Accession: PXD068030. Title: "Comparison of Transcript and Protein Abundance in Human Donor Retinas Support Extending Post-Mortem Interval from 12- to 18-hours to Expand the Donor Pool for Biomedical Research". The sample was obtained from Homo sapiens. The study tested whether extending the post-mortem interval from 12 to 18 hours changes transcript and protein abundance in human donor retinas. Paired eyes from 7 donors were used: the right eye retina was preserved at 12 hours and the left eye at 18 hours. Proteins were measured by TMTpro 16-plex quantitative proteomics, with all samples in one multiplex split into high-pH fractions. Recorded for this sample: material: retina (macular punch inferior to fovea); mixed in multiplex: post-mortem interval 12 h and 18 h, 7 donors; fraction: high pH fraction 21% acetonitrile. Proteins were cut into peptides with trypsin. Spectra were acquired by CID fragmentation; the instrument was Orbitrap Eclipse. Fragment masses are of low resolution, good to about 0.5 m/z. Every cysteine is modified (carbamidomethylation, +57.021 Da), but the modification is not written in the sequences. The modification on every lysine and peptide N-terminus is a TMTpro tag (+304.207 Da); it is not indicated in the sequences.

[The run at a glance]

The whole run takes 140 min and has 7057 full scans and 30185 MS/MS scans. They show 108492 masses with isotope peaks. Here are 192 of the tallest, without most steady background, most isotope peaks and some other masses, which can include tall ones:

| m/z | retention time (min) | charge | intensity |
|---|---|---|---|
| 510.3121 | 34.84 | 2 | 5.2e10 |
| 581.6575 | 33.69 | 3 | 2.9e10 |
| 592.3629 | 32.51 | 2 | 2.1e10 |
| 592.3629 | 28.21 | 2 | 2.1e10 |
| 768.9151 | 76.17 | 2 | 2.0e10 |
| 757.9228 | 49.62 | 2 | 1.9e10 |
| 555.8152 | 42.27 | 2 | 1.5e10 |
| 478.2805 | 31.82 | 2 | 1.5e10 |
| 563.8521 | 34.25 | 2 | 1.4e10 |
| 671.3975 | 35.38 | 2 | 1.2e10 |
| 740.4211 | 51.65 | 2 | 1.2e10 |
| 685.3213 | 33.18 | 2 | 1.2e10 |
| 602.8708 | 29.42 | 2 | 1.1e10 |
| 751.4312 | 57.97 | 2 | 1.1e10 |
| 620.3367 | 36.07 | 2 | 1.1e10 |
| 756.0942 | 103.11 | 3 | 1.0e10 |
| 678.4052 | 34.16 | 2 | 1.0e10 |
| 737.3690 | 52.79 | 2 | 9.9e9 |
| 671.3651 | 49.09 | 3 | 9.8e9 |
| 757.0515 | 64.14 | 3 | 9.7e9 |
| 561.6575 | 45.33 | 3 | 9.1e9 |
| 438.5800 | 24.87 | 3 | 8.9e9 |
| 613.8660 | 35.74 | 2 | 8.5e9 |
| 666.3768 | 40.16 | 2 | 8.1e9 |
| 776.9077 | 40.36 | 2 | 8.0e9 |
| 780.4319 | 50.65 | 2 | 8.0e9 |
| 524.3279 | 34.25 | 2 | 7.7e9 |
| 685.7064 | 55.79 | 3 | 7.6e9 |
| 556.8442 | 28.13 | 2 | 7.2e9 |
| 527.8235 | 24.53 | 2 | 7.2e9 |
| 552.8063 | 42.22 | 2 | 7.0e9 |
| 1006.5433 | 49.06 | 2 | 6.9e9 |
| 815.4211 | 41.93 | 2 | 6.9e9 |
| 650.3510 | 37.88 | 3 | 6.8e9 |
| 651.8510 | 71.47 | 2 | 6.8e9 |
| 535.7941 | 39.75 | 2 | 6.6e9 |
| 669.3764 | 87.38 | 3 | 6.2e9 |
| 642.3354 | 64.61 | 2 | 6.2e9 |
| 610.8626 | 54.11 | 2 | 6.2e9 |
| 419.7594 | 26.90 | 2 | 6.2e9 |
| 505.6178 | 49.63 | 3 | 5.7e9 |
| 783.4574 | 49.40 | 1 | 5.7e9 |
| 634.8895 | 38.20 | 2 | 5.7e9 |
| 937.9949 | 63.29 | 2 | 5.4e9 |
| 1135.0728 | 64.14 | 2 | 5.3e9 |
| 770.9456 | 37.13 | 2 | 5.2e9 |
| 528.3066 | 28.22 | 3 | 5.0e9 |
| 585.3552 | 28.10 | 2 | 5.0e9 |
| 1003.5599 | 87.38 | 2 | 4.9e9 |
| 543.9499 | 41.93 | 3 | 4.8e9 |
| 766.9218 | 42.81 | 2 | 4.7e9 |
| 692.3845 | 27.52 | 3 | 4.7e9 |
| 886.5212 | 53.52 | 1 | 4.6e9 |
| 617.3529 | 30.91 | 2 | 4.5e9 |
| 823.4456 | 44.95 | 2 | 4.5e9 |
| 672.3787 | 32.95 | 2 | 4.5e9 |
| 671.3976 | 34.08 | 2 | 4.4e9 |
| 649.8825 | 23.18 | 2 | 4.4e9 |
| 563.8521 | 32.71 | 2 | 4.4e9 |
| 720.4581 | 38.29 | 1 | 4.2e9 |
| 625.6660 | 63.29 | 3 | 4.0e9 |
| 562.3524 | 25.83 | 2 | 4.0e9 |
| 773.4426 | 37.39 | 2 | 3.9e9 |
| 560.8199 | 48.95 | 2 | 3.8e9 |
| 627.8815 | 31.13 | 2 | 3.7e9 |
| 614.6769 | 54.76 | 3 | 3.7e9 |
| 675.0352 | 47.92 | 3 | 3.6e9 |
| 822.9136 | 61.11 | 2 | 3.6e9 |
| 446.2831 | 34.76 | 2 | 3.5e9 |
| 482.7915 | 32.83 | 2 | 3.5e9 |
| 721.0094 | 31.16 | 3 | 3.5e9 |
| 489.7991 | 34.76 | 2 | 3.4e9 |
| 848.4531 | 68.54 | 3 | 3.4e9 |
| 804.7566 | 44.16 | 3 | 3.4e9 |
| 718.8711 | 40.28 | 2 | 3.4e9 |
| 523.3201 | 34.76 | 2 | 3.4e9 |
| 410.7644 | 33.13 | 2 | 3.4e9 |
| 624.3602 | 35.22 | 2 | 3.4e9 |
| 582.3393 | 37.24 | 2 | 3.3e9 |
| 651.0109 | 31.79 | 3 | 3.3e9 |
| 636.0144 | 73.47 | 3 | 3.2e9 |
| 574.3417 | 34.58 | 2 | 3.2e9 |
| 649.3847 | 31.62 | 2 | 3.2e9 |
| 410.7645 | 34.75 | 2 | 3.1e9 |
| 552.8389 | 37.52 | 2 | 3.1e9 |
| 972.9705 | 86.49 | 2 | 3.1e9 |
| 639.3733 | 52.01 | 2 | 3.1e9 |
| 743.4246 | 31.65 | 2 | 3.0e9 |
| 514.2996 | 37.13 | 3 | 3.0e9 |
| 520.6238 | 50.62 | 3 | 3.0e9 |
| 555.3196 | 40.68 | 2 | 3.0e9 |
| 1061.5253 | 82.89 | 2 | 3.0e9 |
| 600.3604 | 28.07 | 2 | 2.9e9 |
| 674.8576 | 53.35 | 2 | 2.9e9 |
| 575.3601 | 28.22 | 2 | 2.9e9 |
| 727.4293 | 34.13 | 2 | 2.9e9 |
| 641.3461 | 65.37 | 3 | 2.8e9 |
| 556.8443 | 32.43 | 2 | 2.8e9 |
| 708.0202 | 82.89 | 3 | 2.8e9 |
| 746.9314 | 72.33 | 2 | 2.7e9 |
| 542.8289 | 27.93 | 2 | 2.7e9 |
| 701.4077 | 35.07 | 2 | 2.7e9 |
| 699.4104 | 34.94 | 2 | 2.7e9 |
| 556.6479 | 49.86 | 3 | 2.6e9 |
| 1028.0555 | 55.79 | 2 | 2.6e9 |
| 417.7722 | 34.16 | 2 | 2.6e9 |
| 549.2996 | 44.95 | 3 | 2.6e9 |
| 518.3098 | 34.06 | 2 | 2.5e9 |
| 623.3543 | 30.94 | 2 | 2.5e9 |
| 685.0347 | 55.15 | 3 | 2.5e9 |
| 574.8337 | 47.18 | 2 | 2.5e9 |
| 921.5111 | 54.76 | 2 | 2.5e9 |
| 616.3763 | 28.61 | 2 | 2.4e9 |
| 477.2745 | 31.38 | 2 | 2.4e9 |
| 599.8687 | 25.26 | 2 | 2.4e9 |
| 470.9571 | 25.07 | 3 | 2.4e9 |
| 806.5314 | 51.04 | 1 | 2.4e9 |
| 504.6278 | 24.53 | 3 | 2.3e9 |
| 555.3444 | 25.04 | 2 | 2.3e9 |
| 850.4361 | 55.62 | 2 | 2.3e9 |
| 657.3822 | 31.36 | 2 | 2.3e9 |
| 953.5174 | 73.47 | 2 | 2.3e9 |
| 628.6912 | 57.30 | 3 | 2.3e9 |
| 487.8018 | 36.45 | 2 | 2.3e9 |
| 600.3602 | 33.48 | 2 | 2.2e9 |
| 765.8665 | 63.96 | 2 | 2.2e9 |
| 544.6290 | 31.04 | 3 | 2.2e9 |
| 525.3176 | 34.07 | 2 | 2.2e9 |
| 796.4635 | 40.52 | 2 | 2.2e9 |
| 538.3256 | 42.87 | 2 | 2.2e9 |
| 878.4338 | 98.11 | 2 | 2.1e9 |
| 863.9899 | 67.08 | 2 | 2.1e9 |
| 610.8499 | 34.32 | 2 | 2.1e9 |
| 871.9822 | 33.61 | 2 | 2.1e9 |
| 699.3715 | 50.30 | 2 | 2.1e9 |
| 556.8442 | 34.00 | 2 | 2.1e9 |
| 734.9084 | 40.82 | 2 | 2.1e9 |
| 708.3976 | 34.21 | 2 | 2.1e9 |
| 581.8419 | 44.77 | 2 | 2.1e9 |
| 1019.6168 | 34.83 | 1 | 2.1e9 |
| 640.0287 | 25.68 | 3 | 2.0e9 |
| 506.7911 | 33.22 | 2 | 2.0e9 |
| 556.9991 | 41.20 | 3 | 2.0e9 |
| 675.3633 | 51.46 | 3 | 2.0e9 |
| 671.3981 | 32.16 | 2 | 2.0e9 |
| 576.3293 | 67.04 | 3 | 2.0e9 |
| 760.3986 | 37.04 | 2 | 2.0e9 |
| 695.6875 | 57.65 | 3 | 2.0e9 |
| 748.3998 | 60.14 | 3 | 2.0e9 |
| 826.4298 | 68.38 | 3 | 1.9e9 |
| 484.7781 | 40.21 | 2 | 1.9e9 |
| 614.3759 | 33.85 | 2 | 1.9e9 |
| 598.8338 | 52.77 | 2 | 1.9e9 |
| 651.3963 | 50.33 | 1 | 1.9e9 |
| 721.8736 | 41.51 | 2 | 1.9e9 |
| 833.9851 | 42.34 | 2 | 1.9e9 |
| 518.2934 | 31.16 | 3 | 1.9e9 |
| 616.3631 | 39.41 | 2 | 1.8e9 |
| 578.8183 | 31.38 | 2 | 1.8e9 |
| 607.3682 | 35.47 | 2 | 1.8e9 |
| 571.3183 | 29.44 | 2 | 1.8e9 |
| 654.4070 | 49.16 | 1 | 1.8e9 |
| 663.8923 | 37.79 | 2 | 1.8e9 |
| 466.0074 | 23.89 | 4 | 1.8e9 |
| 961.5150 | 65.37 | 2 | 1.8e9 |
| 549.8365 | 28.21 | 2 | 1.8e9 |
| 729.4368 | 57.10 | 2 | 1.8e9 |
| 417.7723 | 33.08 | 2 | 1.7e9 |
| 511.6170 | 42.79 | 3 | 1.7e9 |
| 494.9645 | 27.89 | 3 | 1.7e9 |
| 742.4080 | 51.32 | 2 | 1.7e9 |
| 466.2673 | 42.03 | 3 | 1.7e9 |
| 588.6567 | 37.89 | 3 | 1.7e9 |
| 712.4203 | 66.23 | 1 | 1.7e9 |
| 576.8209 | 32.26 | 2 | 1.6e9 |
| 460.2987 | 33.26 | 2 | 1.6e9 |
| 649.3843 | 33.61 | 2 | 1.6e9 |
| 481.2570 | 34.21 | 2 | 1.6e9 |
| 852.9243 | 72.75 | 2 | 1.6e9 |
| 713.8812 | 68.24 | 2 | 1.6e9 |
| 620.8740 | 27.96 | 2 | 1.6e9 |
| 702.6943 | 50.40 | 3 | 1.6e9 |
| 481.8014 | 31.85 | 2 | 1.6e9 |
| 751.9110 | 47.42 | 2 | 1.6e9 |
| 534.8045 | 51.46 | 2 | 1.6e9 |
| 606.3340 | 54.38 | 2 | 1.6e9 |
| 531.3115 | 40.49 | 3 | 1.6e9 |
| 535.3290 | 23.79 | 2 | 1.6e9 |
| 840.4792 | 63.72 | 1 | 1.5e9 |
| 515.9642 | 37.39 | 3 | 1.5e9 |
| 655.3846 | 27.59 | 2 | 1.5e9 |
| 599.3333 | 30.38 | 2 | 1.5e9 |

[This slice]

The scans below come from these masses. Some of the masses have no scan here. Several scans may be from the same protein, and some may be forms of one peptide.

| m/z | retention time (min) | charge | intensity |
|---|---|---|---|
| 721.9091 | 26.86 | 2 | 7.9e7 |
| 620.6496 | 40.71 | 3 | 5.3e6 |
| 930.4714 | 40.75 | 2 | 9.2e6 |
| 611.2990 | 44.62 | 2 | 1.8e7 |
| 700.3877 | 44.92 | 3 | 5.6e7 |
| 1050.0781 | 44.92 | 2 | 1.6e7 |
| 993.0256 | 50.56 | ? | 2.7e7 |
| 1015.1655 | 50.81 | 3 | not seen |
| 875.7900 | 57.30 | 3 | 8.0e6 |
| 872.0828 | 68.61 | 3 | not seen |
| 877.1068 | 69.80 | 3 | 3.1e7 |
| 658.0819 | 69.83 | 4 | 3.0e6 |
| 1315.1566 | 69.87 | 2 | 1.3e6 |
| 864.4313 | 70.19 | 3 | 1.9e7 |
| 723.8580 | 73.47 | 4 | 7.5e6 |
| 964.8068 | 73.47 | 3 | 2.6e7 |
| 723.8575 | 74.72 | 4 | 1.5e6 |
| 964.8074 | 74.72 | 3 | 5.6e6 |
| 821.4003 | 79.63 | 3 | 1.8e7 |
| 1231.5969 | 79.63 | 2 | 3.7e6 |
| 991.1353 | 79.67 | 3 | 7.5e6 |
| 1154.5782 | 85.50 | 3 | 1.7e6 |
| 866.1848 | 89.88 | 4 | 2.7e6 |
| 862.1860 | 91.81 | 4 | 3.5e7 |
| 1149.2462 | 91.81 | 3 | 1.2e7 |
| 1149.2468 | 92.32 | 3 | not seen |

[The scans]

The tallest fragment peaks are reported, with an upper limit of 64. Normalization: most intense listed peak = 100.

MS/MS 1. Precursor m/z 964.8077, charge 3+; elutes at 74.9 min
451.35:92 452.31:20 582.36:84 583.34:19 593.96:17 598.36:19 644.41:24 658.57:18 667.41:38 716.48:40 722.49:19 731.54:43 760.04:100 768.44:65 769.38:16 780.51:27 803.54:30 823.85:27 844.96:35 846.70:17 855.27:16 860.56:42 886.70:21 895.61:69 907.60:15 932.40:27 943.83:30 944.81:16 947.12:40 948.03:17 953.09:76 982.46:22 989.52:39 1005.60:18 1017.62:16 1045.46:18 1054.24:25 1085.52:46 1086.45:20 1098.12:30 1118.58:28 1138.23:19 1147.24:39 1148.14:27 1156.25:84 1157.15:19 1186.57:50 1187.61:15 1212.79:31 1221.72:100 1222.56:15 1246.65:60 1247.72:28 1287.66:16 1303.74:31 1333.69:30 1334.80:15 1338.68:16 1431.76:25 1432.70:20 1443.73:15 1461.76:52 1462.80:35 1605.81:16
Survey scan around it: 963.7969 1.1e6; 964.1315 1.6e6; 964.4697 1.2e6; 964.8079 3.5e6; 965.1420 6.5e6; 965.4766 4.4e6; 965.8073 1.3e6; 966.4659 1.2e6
Fragment ions: 451.35 is y1, 582.36 is y2, 768.44 is y3, 1085.52 is y6, 1186.57 is y7, 593.96 is y7(2+), 1287.66 is y8, 644.41 is y8(2+), 1431.76 is y10, 716.48 is y10(2+), 780.51 is y11(2+), 823.85 is y12(2+), 1138.23 is y17(2+), 860.56 is b5, 989.52 is b6, 1118.58 is b7, 1246.65 is b8, 1333.69 is b9, 1461.76 is b10, 760.04 is b11(2+), 1605.81 is b12, 803.54 is b12(2+), 1005.60 is b16(2+), 1156.25 is b18(2+), 1221.72 is b19(2+), 1443.73 is b10-H2O, 722.49 is b10-H2O(2+), 844.96 is b13-H2O(2+), 895.61 is b14-H2O(2+), 1054.24 is b17-H2O(2+), 1147.24 is b18-H2O(2+), 1212.79 is b19-H2O(2+), 731.54 is b10(2+) or b4, 452.31 is y1 13C, 583.34 is y2 13C, 769.38 is y3 13C, 1086.45 is y6 13C, 1187.61 is y7 13C, 1247.72 is b8 13C, 1334.80 is b9 13C, 1432.70 is y10 13C, 1462.80 is b10 13C
Top hit: IAELEEEQSQGSTTN[+0.9840]SDWMK, 0.95

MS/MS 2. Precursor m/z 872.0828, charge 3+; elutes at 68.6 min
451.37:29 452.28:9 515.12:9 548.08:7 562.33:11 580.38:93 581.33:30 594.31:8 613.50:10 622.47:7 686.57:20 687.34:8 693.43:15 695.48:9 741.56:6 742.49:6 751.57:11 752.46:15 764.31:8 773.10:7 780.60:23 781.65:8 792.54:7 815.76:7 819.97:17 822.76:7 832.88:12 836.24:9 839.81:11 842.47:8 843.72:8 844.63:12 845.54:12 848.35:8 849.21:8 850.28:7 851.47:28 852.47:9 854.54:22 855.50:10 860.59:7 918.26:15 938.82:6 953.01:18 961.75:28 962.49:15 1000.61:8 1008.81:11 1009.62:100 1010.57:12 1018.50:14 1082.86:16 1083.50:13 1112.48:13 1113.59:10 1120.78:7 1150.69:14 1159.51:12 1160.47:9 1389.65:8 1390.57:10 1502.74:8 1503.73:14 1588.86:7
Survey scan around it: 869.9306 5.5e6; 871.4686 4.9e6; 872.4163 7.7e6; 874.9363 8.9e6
Fragment ions: 451.37 is y1, 580.38 is y2, 693.43 is y3, 1112.48 is y7, 613.50 is y8(2+), 562.33 is b2, 1159.51 is b7, 1389.65 is b9, 695.48 is b9(2+), 1502.74 is b10, 860.59 is b12(2+), 961.75 is b14(2+), 851.47 is b12-H2O(2+), 780.60 is b11(2+) or y4, 452.28 is y1 13C, 581.33 is y2 13C, 1113.59 is y7 13C, 1160.47 is b7 13C
Top hit: QEFM[+15.9949]DGMTELGCDSIEK, 0.70 or QEFMDGM[+15.9949]TELGCDSIEK, 0.30

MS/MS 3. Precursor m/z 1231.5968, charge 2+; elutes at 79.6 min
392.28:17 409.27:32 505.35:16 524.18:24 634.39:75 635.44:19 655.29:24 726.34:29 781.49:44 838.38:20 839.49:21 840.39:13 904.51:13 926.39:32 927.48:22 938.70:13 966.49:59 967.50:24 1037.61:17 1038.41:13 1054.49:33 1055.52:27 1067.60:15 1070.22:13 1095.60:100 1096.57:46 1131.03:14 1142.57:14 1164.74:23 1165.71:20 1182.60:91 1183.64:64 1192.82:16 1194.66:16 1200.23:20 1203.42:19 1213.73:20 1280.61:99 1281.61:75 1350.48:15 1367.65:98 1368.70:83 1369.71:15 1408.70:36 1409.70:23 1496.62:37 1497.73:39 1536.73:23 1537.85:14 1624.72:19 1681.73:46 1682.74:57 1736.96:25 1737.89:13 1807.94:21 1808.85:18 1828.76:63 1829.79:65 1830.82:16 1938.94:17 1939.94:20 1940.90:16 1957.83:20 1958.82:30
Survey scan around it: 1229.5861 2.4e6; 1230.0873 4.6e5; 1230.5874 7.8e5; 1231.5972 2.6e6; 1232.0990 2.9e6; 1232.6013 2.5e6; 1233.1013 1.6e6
Fragment ions: 409.27 is y3, 524.18 is y4, 655.29 is y5, 726.34 is y6, 839.49 is y7, 926.39 is y8, 1054.49 is y9, 1280.61 is y11, 1367.65 is y12, 1496.62 is y13, 1624.72 is y14, 1681.73 is y15, 1828.76 is y16, 1957.83 is y17, 392.28 is b1, 505.35 is b2, 634.39 is b3, 781.49 is b4, 838.38 is b5, 966.49 is b6, 1095.60 is b7, 1182.60 is b8, 1408.70 is b10, 1536.73 is b11, 1736.96 is b13, 1807.94 is b14, 1938.94 is b15, 1164.74 is b8-H2O, 1067.60 is a7, 635.44 is b3 13C, 840.39 is y7 13C, 927.48 is y8 13C, 967.50 is b6 13C, 1055.52 is y9 13C, 1096.57 is b7 13C, 1165.71 is b8-H2O 13C, 1281.61 is y11 13C, 1368.70 is y12 13C, 1409.70 is b10 13C, 1497.73 is y13 13C, 1537.85 is b11 13C, 1682.74 is y15 13C, 1737.89 is b13 13C, 1808.85 is b14 13C, 1829.79 is y16 13C, 1939.94 is b15 13C, 1958.82 is y17 13C
Top hit: SIEFGQESPEQSLAMDFSR, 0.99

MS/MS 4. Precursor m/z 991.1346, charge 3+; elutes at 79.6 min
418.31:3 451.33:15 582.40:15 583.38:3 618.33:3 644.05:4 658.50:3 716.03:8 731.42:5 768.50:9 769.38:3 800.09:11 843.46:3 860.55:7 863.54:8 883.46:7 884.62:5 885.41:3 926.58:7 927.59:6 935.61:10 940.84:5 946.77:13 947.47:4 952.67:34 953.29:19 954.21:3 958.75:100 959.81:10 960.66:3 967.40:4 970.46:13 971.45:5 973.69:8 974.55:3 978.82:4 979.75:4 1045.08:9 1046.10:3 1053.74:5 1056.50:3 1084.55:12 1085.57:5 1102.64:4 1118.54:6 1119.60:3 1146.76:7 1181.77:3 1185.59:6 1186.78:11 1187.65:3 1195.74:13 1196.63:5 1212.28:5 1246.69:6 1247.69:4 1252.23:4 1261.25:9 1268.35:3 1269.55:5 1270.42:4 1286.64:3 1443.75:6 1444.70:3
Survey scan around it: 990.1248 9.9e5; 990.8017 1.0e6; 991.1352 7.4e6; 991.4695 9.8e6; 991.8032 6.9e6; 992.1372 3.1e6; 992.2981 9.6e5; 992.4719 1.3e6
Against scan 1, the neutral mass is about 78.98 Da heavier. The peaks in common include that scan's b5, b7, b8, y1, y2, y3 and y10(2+). Shifted by that mass, divided by the ion's charge: that scan's b16(2+) to 1045.08, b18(2+) to 1195.74, b19(2+) to 1261.25, y12(2+) to 863.54.
Fragment ions: 451.33 is y1, 582.40 is y2, 768.50 is y3, 883.46 is y4, 970.46 is y5, 1084.55 is y6, 1185.59 is y7, 1286.64 is y8, 716.03 is y10(2+), 863.54 is y12(2+), 1056.50 is y15(2+), 418.31 is b1, 618.33 is b3, 731.42 is b4, 860.55 is b5, 1118.54 is b7, 1246.69 is b8, 800.09 is b11(2+), 1045.08 is b16(2+), 1102.64 is b17(2+), 1195.74 is b18(2+), 1261.25 is b19(2+), 1443.75 is b10-H3PO4, 935.61 is b14-H2O(2+), 952.67 is b15-H3PO4(2+), 1053.74 is b17-H3PO4(2+), 1146.76 is b18-H3PO4(2+), 1186.78 is b18-H2O(2+), 1212.28 is b19-H3PO4(2+), 958.75 is precursor-H3PO4(3+), 583.38 is y2 13C, 769.38 is y3 13C, 884.62 is y4 13C, 1085.57 is y6 13C, 1119.60 is b7 13C, 1247.69 is b8 13C, 1444.70 is b10-H3PO4 13C
Top hit: IAELEEEQS[+79.9663]QGSTTNSDWMK, 0.75 or IAELEEEQSQGS[+79.9663]TTNSDWMK, 0.20

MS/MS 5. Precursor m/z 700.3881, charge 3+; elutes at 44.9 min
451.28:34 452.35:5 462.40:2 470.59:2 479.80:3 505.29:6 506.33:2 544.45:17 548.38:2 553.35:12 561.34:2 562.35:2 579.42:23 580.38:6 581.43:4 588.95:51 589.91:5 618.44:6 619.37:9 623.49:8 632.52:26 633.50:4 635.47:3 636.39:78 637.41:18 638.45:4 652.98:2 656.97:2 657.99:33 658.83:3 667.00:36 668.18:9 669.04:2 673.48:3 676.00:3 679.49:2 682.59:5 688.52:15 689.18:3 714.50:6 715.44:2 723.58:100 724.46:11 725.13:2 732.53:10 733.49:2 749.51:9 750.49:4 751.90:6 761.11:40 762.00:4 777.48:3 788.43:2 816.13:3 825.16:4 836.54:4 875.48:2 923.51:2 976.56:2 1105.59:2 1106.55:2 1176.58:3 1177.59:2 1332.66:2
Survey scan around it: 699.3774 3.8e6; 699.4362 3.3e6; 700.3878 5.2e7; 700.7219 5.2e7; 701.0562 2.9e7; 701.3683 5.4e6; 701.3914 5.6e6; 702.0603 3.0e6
Fragment ions: 451.28 is y1, 579.42 is y2, 636.39 is y3, 749.51 is y4, 836.54 is y5, 923.51 is y6, 462.40 is y6(2+), 505.29 is b2, 788.43 is b5, 875.48 is b6, 976.56 is b7, 1105.59 is b8, 1176.58 is b9, 588.95 is b9(2+), 632.52 is b10(2+), 676.00 is b11(2+), 732.53 is b12(2+), 761.11 is b13(2+), 618.44 is y3-H2O, 619.37 is y3-NH3, 479.80 is b7-H2O(2+), 544.45 is b8-H2O(2+), 1332.66 is b11-H2O, 667.00 is b11-H2O(2+), 723.58 is b12-H2O(2+), 751.90 is b13-H2O(2+), 553.35 is b8(2+) or y8-H2O(2+), 452.35 is y1 13C, 506.33 is b2 13C, 580.38 is y2 13C, 637.41 is y3 13C, 750.49 is y4 13C, 1106.55 is b8 13C, 1177.59 is b9 13C
Top hit: AEPVSSTEASSLGQK, 0.99

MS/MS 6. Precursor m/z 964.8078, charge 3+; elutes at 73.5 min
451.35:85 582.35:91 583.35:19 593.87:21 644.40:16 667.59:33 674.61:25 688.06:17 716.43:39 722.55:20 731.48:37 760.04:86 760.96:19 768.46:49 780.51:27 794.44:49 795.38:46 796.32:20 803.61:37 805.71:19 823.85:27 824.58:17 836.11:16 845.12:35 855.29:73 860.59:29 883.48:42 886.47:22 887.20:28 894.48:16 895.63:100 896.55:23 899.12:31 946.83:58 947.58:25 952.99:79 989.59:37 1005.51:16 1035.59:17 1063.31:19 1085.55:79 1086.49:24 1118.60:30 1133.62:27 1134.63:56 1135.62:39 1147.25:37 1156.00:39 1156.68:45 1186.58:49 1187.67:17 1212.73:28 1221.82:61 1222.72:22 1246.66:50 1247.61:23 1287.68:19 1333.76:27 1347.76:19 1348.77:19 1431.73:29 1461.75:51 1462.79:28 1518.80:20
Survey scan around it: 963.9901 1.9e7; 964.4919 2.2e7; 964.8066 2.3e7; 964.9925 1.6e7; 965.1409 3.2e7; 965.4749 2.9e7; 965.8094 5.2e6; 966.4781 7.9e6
The same precursor as scan 1. Shared peaks include that scan's y7, y7(2+), y8, y8(2+), y10, y10(2+), y11(2+) and y12(2+).
Fragment ions: 451.35 is y1, 582.35 is y2, 768.46 is y3, 883.48 is y4, 1085.55 is y6, 1186.58 is y7, 593.87 is y7(2+), 1287.68 is y8, 644.40 is y8(2+), 688.06 is y9(2+), 1431.73 is y10, 716.43 is y10(2+), 780.51 is y11(2+), 823.85 is y12(2+), 860.59 is b5, 989.59 is b6, 1118.60 is b7, 1246.66 is b8, 1333.76 is b9, 1461.75 is b10, 1518.80 is b11, 760.04 is b11(2+), 803.61 is b12(2+), 1005.51 is b16(2+), 1063.31 is b17(2+), 1156.00 is b18(2+), 1221.82 is b19(2+), 722.55 is b10-H2O(2+), 794.44 is b12-H2O(2+), 845.12 is b13-H2O(2+), 895.63 is b14-H2O(2+), 1147.25 is b18-H2O(2+), 1212.73 is b19-H2O(2+), 731.48 is b4 or b10(2+), 583.35 is y2 13C, 1086.49 is y6 13C, 1187.67 is y7 13C, 1247.61 is b8 13C, 1462.79 is b10 13C
Top hit: IAELEEEQSQGSTTN[+0.9840]SDWMK, 0.95

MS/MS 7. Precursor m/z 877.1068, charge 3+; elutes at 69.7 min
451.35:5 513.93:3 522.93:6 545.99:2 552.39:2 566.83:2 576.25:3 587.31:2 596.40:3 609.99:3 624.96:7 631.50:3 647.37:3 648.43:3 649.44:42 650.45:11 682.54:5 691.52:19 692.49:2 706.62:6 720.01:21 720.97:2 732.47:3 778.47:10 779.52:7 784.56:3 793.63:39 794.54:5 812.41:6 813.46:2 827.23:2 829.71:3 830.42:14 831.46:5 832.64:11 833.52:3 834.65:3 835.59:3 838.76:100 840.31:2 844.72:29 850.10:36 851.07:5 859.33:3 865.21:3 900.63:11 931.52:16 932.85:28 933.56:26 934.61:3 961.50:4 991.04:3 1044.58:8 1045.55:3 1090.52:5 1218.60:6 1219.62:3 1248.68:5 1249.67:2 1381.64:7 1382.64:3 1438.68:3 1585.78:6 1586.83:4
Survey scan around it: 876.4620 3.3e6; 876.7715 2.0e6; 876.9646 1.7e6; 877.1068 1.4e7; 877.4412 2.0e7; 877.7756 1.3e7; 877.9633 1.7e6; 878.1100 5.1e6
Fragment ions: 451.35 is y1, 552.39 is y2, 649.44 is y3, 830.42 is y4, 931.52 is y5, 1044.58 is y6, 522.93 is y6(2+), 596.40 is y7(2+), 1248.68 is y8, 624.96 is y8(2+), 706.62 is y9(2+), 647.37 is b4, 832.64 is b7, 961.50 is b8, 1090.52 is b9, 1218.60 is b10, 609.99 is b10(2+), 1381.64 is b11, 691.52 is b11(2+), 1438.68 is b12, 720.01 is b12(2+), 1585.78 is b13, 793.63 is b13(2+), 850.10 is b14(2+), 900.63 is b15(2+), 631.50 is y3-H2O, 732.47 is y4-H3PO4, 812.41 is y4-H2O, 933.56 is a8, 844.72 is precursor-H3PO4(3+), 650.45 is y3 13C, 831.46 is y4 13C, 1045.55 is y6 13C, 1219.62 is b10 13C, 1249.67 is y8 13C, 1382.64 is b11 13C, 1586.83 is b13 13C
Top hit: AAEAGGAEEQYGFLTT[+79.9663]PTK, 0.99

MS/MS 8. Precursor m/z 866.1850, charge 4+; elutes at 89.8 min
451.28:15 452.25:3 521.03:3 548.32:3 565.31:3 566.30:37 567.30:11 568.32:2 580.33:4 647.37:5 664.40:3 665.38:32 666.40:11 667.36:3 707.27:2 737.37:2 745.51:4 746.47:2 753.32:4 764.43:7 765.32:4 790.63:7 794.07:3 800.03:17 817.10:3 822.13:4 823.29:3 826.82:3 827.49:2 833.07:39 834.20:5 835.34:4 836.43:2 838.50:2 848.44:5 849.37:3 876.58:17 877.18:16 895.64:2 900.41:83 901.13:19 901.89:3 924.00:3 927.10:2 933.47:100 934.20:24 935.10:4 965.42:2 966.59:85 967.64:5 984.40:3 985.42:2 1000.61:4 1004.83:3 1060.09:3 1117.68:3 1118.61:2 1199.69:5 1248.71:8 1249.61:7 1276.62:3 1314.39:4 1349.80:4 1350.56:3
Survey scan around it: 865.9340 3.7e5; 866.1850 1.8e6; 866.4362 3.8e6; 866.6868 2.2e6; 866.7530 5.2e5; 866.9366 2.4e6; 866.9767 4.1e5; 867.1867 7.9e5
Fragment ions: 451.28 is y1, 566.30 is y2, 665.38 is y3, 764.43 is y4, 966.59 is y6, 984.40 is b5, 1060.09 is b12(2+), 1248.71 is b15(2+), 548.32 is y2-H2O, 647.37 is y3-H2O, 664.40 is a3, 452.25 is y1 13C, 567.30 is y2 13C, 666.40 is y3 13C, 765.32 is y4 13C, 967.64 is y6 13C, 985.42 is b5 13C
Top hit: EEEYEPEKM[+15.9949]EAEDYVMAVVDK, 0.98

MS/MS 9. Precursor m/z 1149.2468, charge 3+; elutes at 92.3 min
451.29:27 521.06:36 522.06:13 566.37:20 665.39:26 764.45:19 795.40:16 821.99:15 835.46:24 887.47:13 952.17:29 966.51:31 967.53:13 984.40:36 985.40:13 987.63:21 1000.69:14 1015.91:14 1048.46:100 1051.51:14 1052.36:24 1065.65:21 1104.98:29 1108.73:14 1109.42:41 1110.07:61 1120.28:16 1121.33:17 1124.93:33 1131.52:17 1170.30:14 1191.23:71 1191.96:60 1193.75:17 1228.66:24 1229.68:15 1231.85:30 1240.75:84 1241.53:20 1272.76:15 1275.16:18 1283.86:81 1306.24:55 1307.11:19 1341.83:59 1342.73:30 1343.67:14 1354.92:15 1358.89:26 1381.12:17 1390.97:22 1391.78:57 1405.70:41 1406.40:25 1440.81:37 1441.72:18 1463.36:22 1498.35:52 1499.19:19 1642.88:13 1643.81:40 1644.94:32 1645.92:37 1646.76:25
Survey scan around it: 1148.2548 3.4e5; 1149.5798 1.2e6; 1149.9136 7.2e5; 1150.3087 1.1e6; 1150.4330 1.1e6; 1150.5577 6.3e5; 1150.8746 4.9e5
Against scan 8, the neutral mass is about 15.99 Da lighter. The peaks in common include that scan's b5, y1, y2, y3, y4 and y6. Shifted by that mass, divided by the ion's charge: scan 8's b12(2+) to 1052.36, b15(2+) to 1240.75.
Fragment ions: 451.29 is y1, 566.37 is y2, 665.39 is y3, 764.45 is y4, 835.46 is y5, 966.51 is y6, 1065.65 is y7, 1228.66 is y8, 984.40 is b5, 1642.88 is b8, 821.99 is b8(2+), 887.47 is b9(2+), 952.17 is b10(2+), 987.63 is b11(2+), 1052.36 is b12(2+), 1109.42 is b13(2+), 1191.23 is b14(2+), 1240.75 is b15(2+), 1306.24 is b16(2+), 1341.83 is b17(2+), 1390.97 is b18(2+), 1440.81 is b19(2+), 1498.35 is b20(2+), 967.53 is y6 13C, 985.40 is b5 13C, 1229.68 is y8 13C
Top hit: EEEYEPEKMEAEDYVMAVVDK, 0.99

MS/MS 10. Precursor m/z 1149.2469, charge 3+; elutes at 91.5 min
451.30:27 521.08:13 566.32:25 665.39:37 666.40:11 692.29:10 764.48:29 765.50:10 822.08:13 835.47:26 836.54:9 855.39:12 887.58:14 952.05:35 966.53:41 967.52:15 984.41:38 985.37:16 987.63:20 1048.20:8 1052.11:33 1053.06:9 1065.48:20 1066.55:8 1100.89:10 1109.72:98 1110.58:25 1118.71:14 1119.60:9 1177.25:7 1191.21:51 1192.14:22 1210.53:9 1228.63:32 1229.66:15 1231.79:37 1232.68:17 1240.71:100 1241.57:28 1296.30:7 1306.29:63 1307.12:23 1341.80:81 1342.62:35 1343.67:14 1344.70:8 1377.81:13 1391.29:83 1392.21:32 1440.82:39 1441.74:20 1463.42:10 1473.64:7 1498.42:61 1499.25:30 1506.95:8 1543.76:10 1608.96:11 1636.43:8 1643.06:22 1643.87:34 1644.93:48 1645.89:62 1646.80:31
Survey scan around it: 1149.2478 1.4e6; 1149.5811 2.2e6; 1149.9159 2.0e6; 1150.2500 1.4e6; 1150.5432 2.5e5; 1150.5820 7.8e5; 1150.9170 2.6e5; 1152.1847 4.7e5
Same precursor as scan 9. Recurring here: scan 9's y1, y2, y3, y4, y5, y6, y7 and y8.
Fragment ions: 451.30 is y1, 566.32 is y2, 665.39 is y3, 764.48 is y4, 835.47 is y5, 966.53 is y6, 1065.48 is y7, 1228.63 is y8, 1343.67 is y9, 1543.76 is y11, 1118.71 is y14(2+), 1231.79 is y16(2+), 1296.30 is y17(2+), 1377.81 is y18(2+), 1506.95 is y20(2+), 692.29 is b3, 855.39 is b4, 984.41 is b5, 1210.53 is b7, 822.08 is b8(2+), 887.58 is b9(2+), 952.05 is b10(2+), 987.63 is b11(2+), 1052.11 is b12(2+), 1109.72 is b13(2+), 1191.21 is b14(2+), 1240.71 is b15(2+), 1306.29 is b16(2+), 1341.80 is b17(2+), 1391.29 is b18(2+), 1440.82 is b19(2+), 1498.42 is b20(2+), 666.40 is y3 13C, 765.50 is y4 13C, 836.54 is y5 13C, 967.52 is y6 13C, 985.37 is b5 13C, 1066.55 is y7 13C, 1229.66 is y8 13C, 1344.70 is y9 13C
Top hit: EEEYEPEKMEAEDYVMAVVDK, 0.99

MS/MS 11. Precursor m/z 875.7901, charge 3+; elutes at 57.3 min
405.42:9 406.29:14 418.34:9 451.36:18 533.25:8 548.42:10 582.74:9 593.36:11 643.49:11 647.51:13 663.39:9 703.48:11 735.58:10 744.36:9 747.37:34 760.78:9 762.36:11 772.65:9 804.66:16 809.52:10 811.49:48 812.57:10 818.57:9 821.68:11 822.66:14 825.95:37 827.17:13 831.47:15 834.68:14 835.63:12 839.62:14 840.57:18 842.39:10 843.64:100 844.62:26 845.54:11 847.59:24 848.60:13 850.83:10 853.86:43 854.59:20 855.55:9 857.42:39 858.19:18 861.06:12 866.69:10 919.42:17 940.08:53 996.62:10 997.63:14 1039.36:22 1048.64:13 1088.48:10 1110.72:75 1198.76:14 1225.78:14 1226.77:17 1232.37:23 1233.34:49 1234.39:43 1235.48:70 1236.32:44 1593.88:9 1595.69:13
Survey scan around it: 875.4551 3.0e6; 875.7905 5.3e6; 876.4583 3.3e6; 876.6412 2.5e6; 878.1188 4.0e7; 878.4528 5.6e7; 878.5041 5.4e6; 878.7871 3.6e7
Fragment ions: 809.52 is y4, 405.42 is y4(2+), 647.51 is y8(2+), 772.65 is y10(2+), 853.86 is y11(2+), 940.08 is y13(2+), 997.63 is y14(2+), 1110.72 is y16(2+), 406.29 is b1, 747.37 is b4, 919.42 is b6
Top hit: TPEDGDYSYEIIEKTTR, 0.99

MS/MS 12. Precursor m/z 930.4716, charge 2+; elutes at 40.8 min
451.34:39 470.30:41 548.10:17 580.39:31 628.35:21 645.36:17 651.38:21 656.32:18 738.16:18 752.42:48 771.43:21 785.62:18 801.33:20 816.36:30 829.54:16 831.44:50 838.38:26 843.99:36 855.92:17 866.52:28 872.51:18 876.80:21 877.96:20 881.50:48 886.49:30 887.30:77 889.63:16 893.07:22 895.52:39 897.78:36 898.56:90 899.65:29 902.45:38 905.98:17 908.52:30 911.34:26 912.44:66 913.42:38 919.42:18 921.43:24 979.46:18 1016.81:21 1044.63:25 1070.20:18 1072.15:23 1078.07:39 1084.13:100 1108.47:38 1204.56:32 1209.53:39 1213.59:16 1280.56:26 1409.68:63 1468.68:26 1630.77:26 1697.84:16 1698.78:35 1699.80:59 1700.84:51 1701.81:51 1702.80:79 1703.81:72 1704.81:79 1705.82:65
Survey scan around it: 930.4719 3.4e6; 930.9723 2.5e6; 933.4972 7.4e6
Fragment ions: 451.34 is y1, 580.39 is y2, 651.38 is y3, 752.42 is y4, 881.50 is y5, 1044.63 is y6, 1204.56 is y7, 1468.68 is y9, 656.32 is b3, 816.36 is b4, 979.46 is b5, 1108.47 is b6, 1209.53 is b7, 1280.56 is b8, 1409.68 is b9, 628.35 is a3, 921.43 is precursor-H2O(2+)
Top hit: STYCYETAEK, 0.99

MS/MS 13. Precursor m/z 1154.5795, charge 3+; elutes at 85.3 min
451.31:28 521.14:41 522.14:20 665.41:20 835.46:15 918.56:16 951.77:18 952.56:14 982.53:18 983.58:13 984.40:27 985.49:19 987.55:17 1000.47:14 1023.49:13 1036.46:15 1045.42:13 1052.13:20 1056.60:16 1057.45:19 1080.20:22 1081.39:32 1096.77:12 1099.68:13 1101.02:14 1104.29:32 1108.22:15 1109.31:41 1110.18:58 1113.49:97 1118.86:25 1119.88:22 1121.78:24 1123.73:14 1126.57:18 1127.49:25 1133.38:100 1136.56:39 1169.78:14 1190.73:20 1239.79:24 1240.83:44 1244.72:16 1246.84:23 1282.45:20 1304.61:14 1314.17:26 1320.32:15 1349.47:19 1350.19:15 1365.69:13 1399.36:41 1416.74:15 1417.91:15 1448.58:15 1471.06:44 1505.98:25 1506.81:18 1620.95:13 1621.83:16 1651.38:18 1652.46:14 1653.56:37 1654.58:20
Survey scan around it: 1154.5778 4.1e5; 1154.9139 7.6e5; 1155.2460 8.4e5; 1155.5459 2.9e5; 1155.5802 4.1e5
Same neutral mass as scan 8, in a different charge state, but 5 min earlier. A modification may sit on another residue here, which would move the fragments between the two sites. Recurring here: that scan's b5, y1 and y3.
Fragment ions: 451.31 is y1, 665.41 is y3, 835.46 is y5, 982.53 is y6, 1244.72 is y8, 1126.57 is y14(2+), 1239.79 is y16(2+), 1304.61 is y17(2+), 984.40 is b5, 951.77 is b10(2+), 987.55 is b11(2+), 1052.13 is b12(2+), 1109.31 is b13(2+), 1240.83 is b15(2+), 1314.17 is b16(2+), 1349.47 is b17(2+), 1399.36 is b18(2+), 1448.58 is b19(2+), 1081.39 is b6 or y7, 983.58 is y6 13C, 985.49 is b5 13C
Top hit: EEEYEPEKMEAEDYVM[+15.9949]AVVDK, 0.99

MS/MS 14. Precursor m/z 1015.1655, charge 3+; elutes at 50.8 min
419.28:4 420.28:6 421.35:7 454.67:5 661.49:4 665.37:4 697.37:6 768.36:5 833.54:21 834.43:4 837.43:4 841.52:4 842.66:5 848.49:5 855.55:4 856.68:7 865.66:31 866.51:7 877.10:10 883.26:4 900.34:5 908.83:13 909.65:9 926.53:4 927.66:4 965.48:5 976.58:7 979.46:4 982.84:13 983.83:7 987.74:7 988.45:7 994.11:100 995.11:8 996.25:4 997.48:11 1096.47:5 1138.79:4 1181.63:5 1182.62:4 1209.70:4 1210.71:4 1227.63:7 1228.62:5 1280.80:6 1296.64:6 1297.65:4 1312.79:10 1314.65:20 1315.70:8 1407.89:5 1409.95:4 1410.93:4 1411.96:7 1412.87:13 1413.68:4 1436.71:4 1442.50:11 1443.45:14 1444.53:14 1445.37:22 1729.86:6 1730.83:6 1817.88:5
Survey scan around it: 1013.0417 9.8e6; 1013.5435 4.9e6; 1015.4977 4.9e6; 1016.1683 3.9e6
Fragment ions: 841.52 is y4, 421.35 is y4(2+), 1729.86 is y12, 865.66 is y12(2+), 908.83 is y13(2+), 965.48 is y14(2+), 1138.79 is y18(2+), 1312.79 is y21(2+), 420.28 is b1, 697.37 is b3, 768.36 is b4, 855.55 is b5, 926.53 is b6, 1227.63 is b9, 1314.65 is b10, 837.43 is b5-H2O, 1096.47 is b8-H2O, 1209.70 is b9-H2O, 1296.64 is b10-H2O, 1228.62 is b9 13C, 1315.70 is b10 13C, 1730.83 is y12 13C
Top hit: DYNASASTISPPSSM[+15.9949]EEDKFSR, 0.90

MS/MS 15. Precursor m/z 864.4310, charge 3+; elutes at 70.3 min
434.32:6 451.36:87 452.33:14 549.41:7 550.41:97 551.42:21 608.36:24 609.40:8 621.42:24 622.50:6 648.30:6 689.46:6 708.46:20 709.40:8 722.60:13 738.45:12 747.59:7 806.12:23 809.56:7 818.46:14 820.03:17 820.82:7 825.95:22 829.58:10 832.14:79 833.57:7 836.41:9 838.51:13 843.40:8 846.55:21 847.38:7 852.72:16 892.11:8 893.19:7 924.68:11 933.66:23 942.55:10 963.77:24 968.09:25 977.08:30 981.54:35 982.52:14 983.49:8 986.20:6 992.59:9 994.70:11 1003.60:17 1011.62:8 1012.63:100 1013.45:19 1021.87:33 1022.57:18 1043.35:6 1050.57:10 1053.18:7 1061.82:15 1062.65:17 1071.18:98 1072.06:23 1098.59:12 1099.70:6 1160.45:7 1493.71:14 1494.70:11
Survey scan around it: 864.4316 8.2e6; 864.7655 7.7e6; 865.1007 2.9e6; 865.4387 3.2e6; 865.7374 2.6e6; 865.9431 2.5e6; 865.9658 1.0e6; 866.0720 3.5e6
Fragment ions: 451.36 is y1, 550.41 is y2, 621.42 is y3, 708.46 is y4, 809.56 is y5, 1011.62 is y7, 1098.59 is y8, 722.60 is y11(2+), 806.12 is y12(2+), 992.59 is y15(2+), 608.36 is b3, 818.46 is b5, 981.54 is b6, 1493.71 is b10, 747.59 is b10(2+), 892.11 is b13(2+), 942.55 is b14(2+), 986.20 is b15(2+), 1071.18 is b17(2+), 838.51 is y13-H3PO4(2+), 1050.57 is b7-H3PO4, 738.45 is b10-H2O(2+), 843.40 is b13-H3PO4(2+), 933.66 is b14-H2O(2+), 977.08 is b15-H2O(2+), 1012.63 is b16-H2O(2+), 1021.87 is b16(2+) or b17-H3PO4(2+), 832.14 is precursor-H3PO4(3+), 452.33 is y1 13C, 551.42 is y2 13C, 609.40 is b3 13C, 622.50 is y3 13C, 709.40 is y4 13C, 982.52 is b6 13C, 1099.70 is y8 13C, 1494.70 is b10 13C
Top hit: ESSPLYS[+79.9663]PTFSDSTSAVK, 0.95

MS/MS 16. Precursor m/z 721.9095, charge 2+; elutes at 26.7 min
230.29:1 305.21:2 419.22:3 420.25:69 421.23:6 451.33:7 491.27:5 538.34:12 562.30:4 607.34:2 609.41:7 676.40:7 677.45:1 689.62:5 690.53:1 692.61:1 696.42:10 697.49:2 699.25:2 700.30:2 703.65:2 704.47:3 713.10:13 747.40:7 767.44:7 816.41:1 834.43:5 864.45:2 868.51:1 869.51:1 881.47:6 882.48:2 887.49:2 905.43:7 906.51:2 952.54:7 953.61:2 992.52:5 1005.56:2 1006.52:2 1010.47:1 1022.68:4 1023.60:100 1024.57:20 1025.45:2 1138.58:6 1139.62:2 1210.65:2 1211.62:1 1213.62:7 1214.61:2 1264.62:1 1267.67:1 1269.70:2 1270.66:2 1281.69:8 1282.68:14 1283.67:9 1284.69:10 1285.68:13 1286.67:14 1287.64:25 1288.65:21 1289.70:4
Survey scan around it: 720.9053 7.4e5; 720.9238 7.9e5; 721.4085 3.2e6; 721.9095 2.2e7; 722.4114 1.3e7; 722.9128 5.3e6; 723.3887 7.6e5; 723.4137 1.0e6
Fragment ions: 451.33 is y1, 538.34 is y2, 609.41 is y3, 696.42 is y4, 767.44 is y5, 881.47 is y6, 952.54 is y7, 1023.60 is y8, 420.25 is b1, 491.27 is b2, 562.30 is b3, 676.40 is b4, 747.40 is b5, 834.43 is b6, 905.43 is b7, 992.52 is b8, 1005.56 is y8-H2O, 816.41 is b6-H2O, 887.49 is b7-H2O, 713.10 is precursor-H2O(2+), 421.23 is b1 13C, 677.45 is b4 13C, 697.49 is y4 13C, 882.48 is y6 13C, 906.51 is b7 13C, 953.61 is y7 13C, 1024.57 is y8 13C
Top hit: N[+0.9840]AANASASK, 0.98

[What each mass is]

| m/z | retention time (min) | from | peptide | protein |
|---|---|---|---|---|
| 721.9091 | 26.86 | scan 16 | N[+0.9840]AANASASK | MAP1B |
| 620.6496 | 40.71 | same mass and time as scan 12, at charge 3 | STYCYETAEK | MAP1B |
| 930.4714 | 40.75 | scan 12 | STYCYETAEK | MAP1B |
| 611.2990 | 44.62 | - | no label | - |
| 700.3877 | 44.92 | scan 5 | AEPVSSTEASSLGQK | GPRIN1 |
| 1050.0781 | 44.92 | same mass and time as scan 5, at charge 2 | AEPVSSTEASSLGQK | GPRIN1 |
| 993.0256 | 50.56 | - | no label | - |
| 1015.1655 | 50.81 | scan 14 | DYNASASTISPPSSM[+15.9949]EEDKFSR | MAP1B |
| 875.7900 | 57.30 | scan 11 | TPEDGDYSYEIIEKTTR | MAP1B |
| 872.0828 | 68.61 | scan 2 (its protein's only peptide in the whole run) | QEFM[+15.9949]DGMTELGCDSIEK (site uncertain) | DCUN1D1 (rests on one peptide) |
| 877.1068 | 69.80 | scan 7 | AAEAGGAEEQYGFLTT[+79.9663]PTK | MAP1B |
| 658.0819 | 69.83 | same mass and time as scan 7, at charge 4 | AAEAGGAEEQYGFLTT[+79.9663]PTK | MAP1B |
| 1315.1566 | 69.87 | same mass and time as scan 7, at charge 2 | AAEAGGAEEQYGFLTT[+79.9663]PTK | MAP1B |
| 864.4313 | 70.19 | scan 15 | ESSPLYS[+79.9663]PTFSDSTSAVK | MAP1B |
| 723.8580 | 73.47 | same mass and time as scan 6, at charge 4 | IAELEEEQSQGSTTN[+0.9840]SDWMK | MAP1B |
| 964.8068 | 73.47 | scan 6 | IAELEEEQSQGSTTN[+0.9840]SDWMK | MAP1B |
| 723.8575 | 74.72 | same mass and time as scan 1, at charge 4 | IAELEEEQSQGSTTN[+0.9840]SDWMK | MAP1B |
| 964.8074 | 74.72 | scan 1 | IAELEEEQSQGSTTN[+0.9840]SDWMK | MAP1B |
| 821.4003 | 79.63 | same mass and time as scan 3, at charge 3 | SIEFGQESPEQSLAMDFSR | MAP1B |
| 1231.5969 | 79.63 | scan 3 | SIEFGQESPEQSLAMDFSR | MAP1B |
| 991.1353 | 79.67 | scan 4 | IAELEEEQS[+79.9663]QGSTTNSDWMK (site uncertain) | MAP1B |
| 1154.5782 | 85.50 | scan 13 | EEEYEPEKMEAEDYVM[+15.9949]AVVDK | MAP1B |
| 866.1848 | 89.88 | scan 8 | EEEYEPEKM[+15.9949]EAEDYVMAVVDK | MAP1B |
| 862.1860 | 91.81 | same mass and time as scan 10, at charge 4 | EEEYEPEKMEAEDYVMAVVDK | MAP1B |
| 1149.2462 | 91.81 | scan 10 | EEEYEPEKMEAEDYVMAVVDK | MAP1B |
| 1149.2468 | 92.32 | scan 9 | EEEYEPEKMEAEDYVMAVVDK | MAP1B |

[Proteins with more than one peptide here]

- Scans 1, 3, 4, 6, 7, 8, 9, 10, 11, 12, 13, 14, 15 and 16: 9 peptides of Microtubule-associated protein 1B (MAP1B, P46821). These scans cover residues 328-347, 1031-1070, 1199-1220, 1646-1664, 1791-1808, 1932-1948, 2038-2047 and 2322-2330 of its 2468 residues.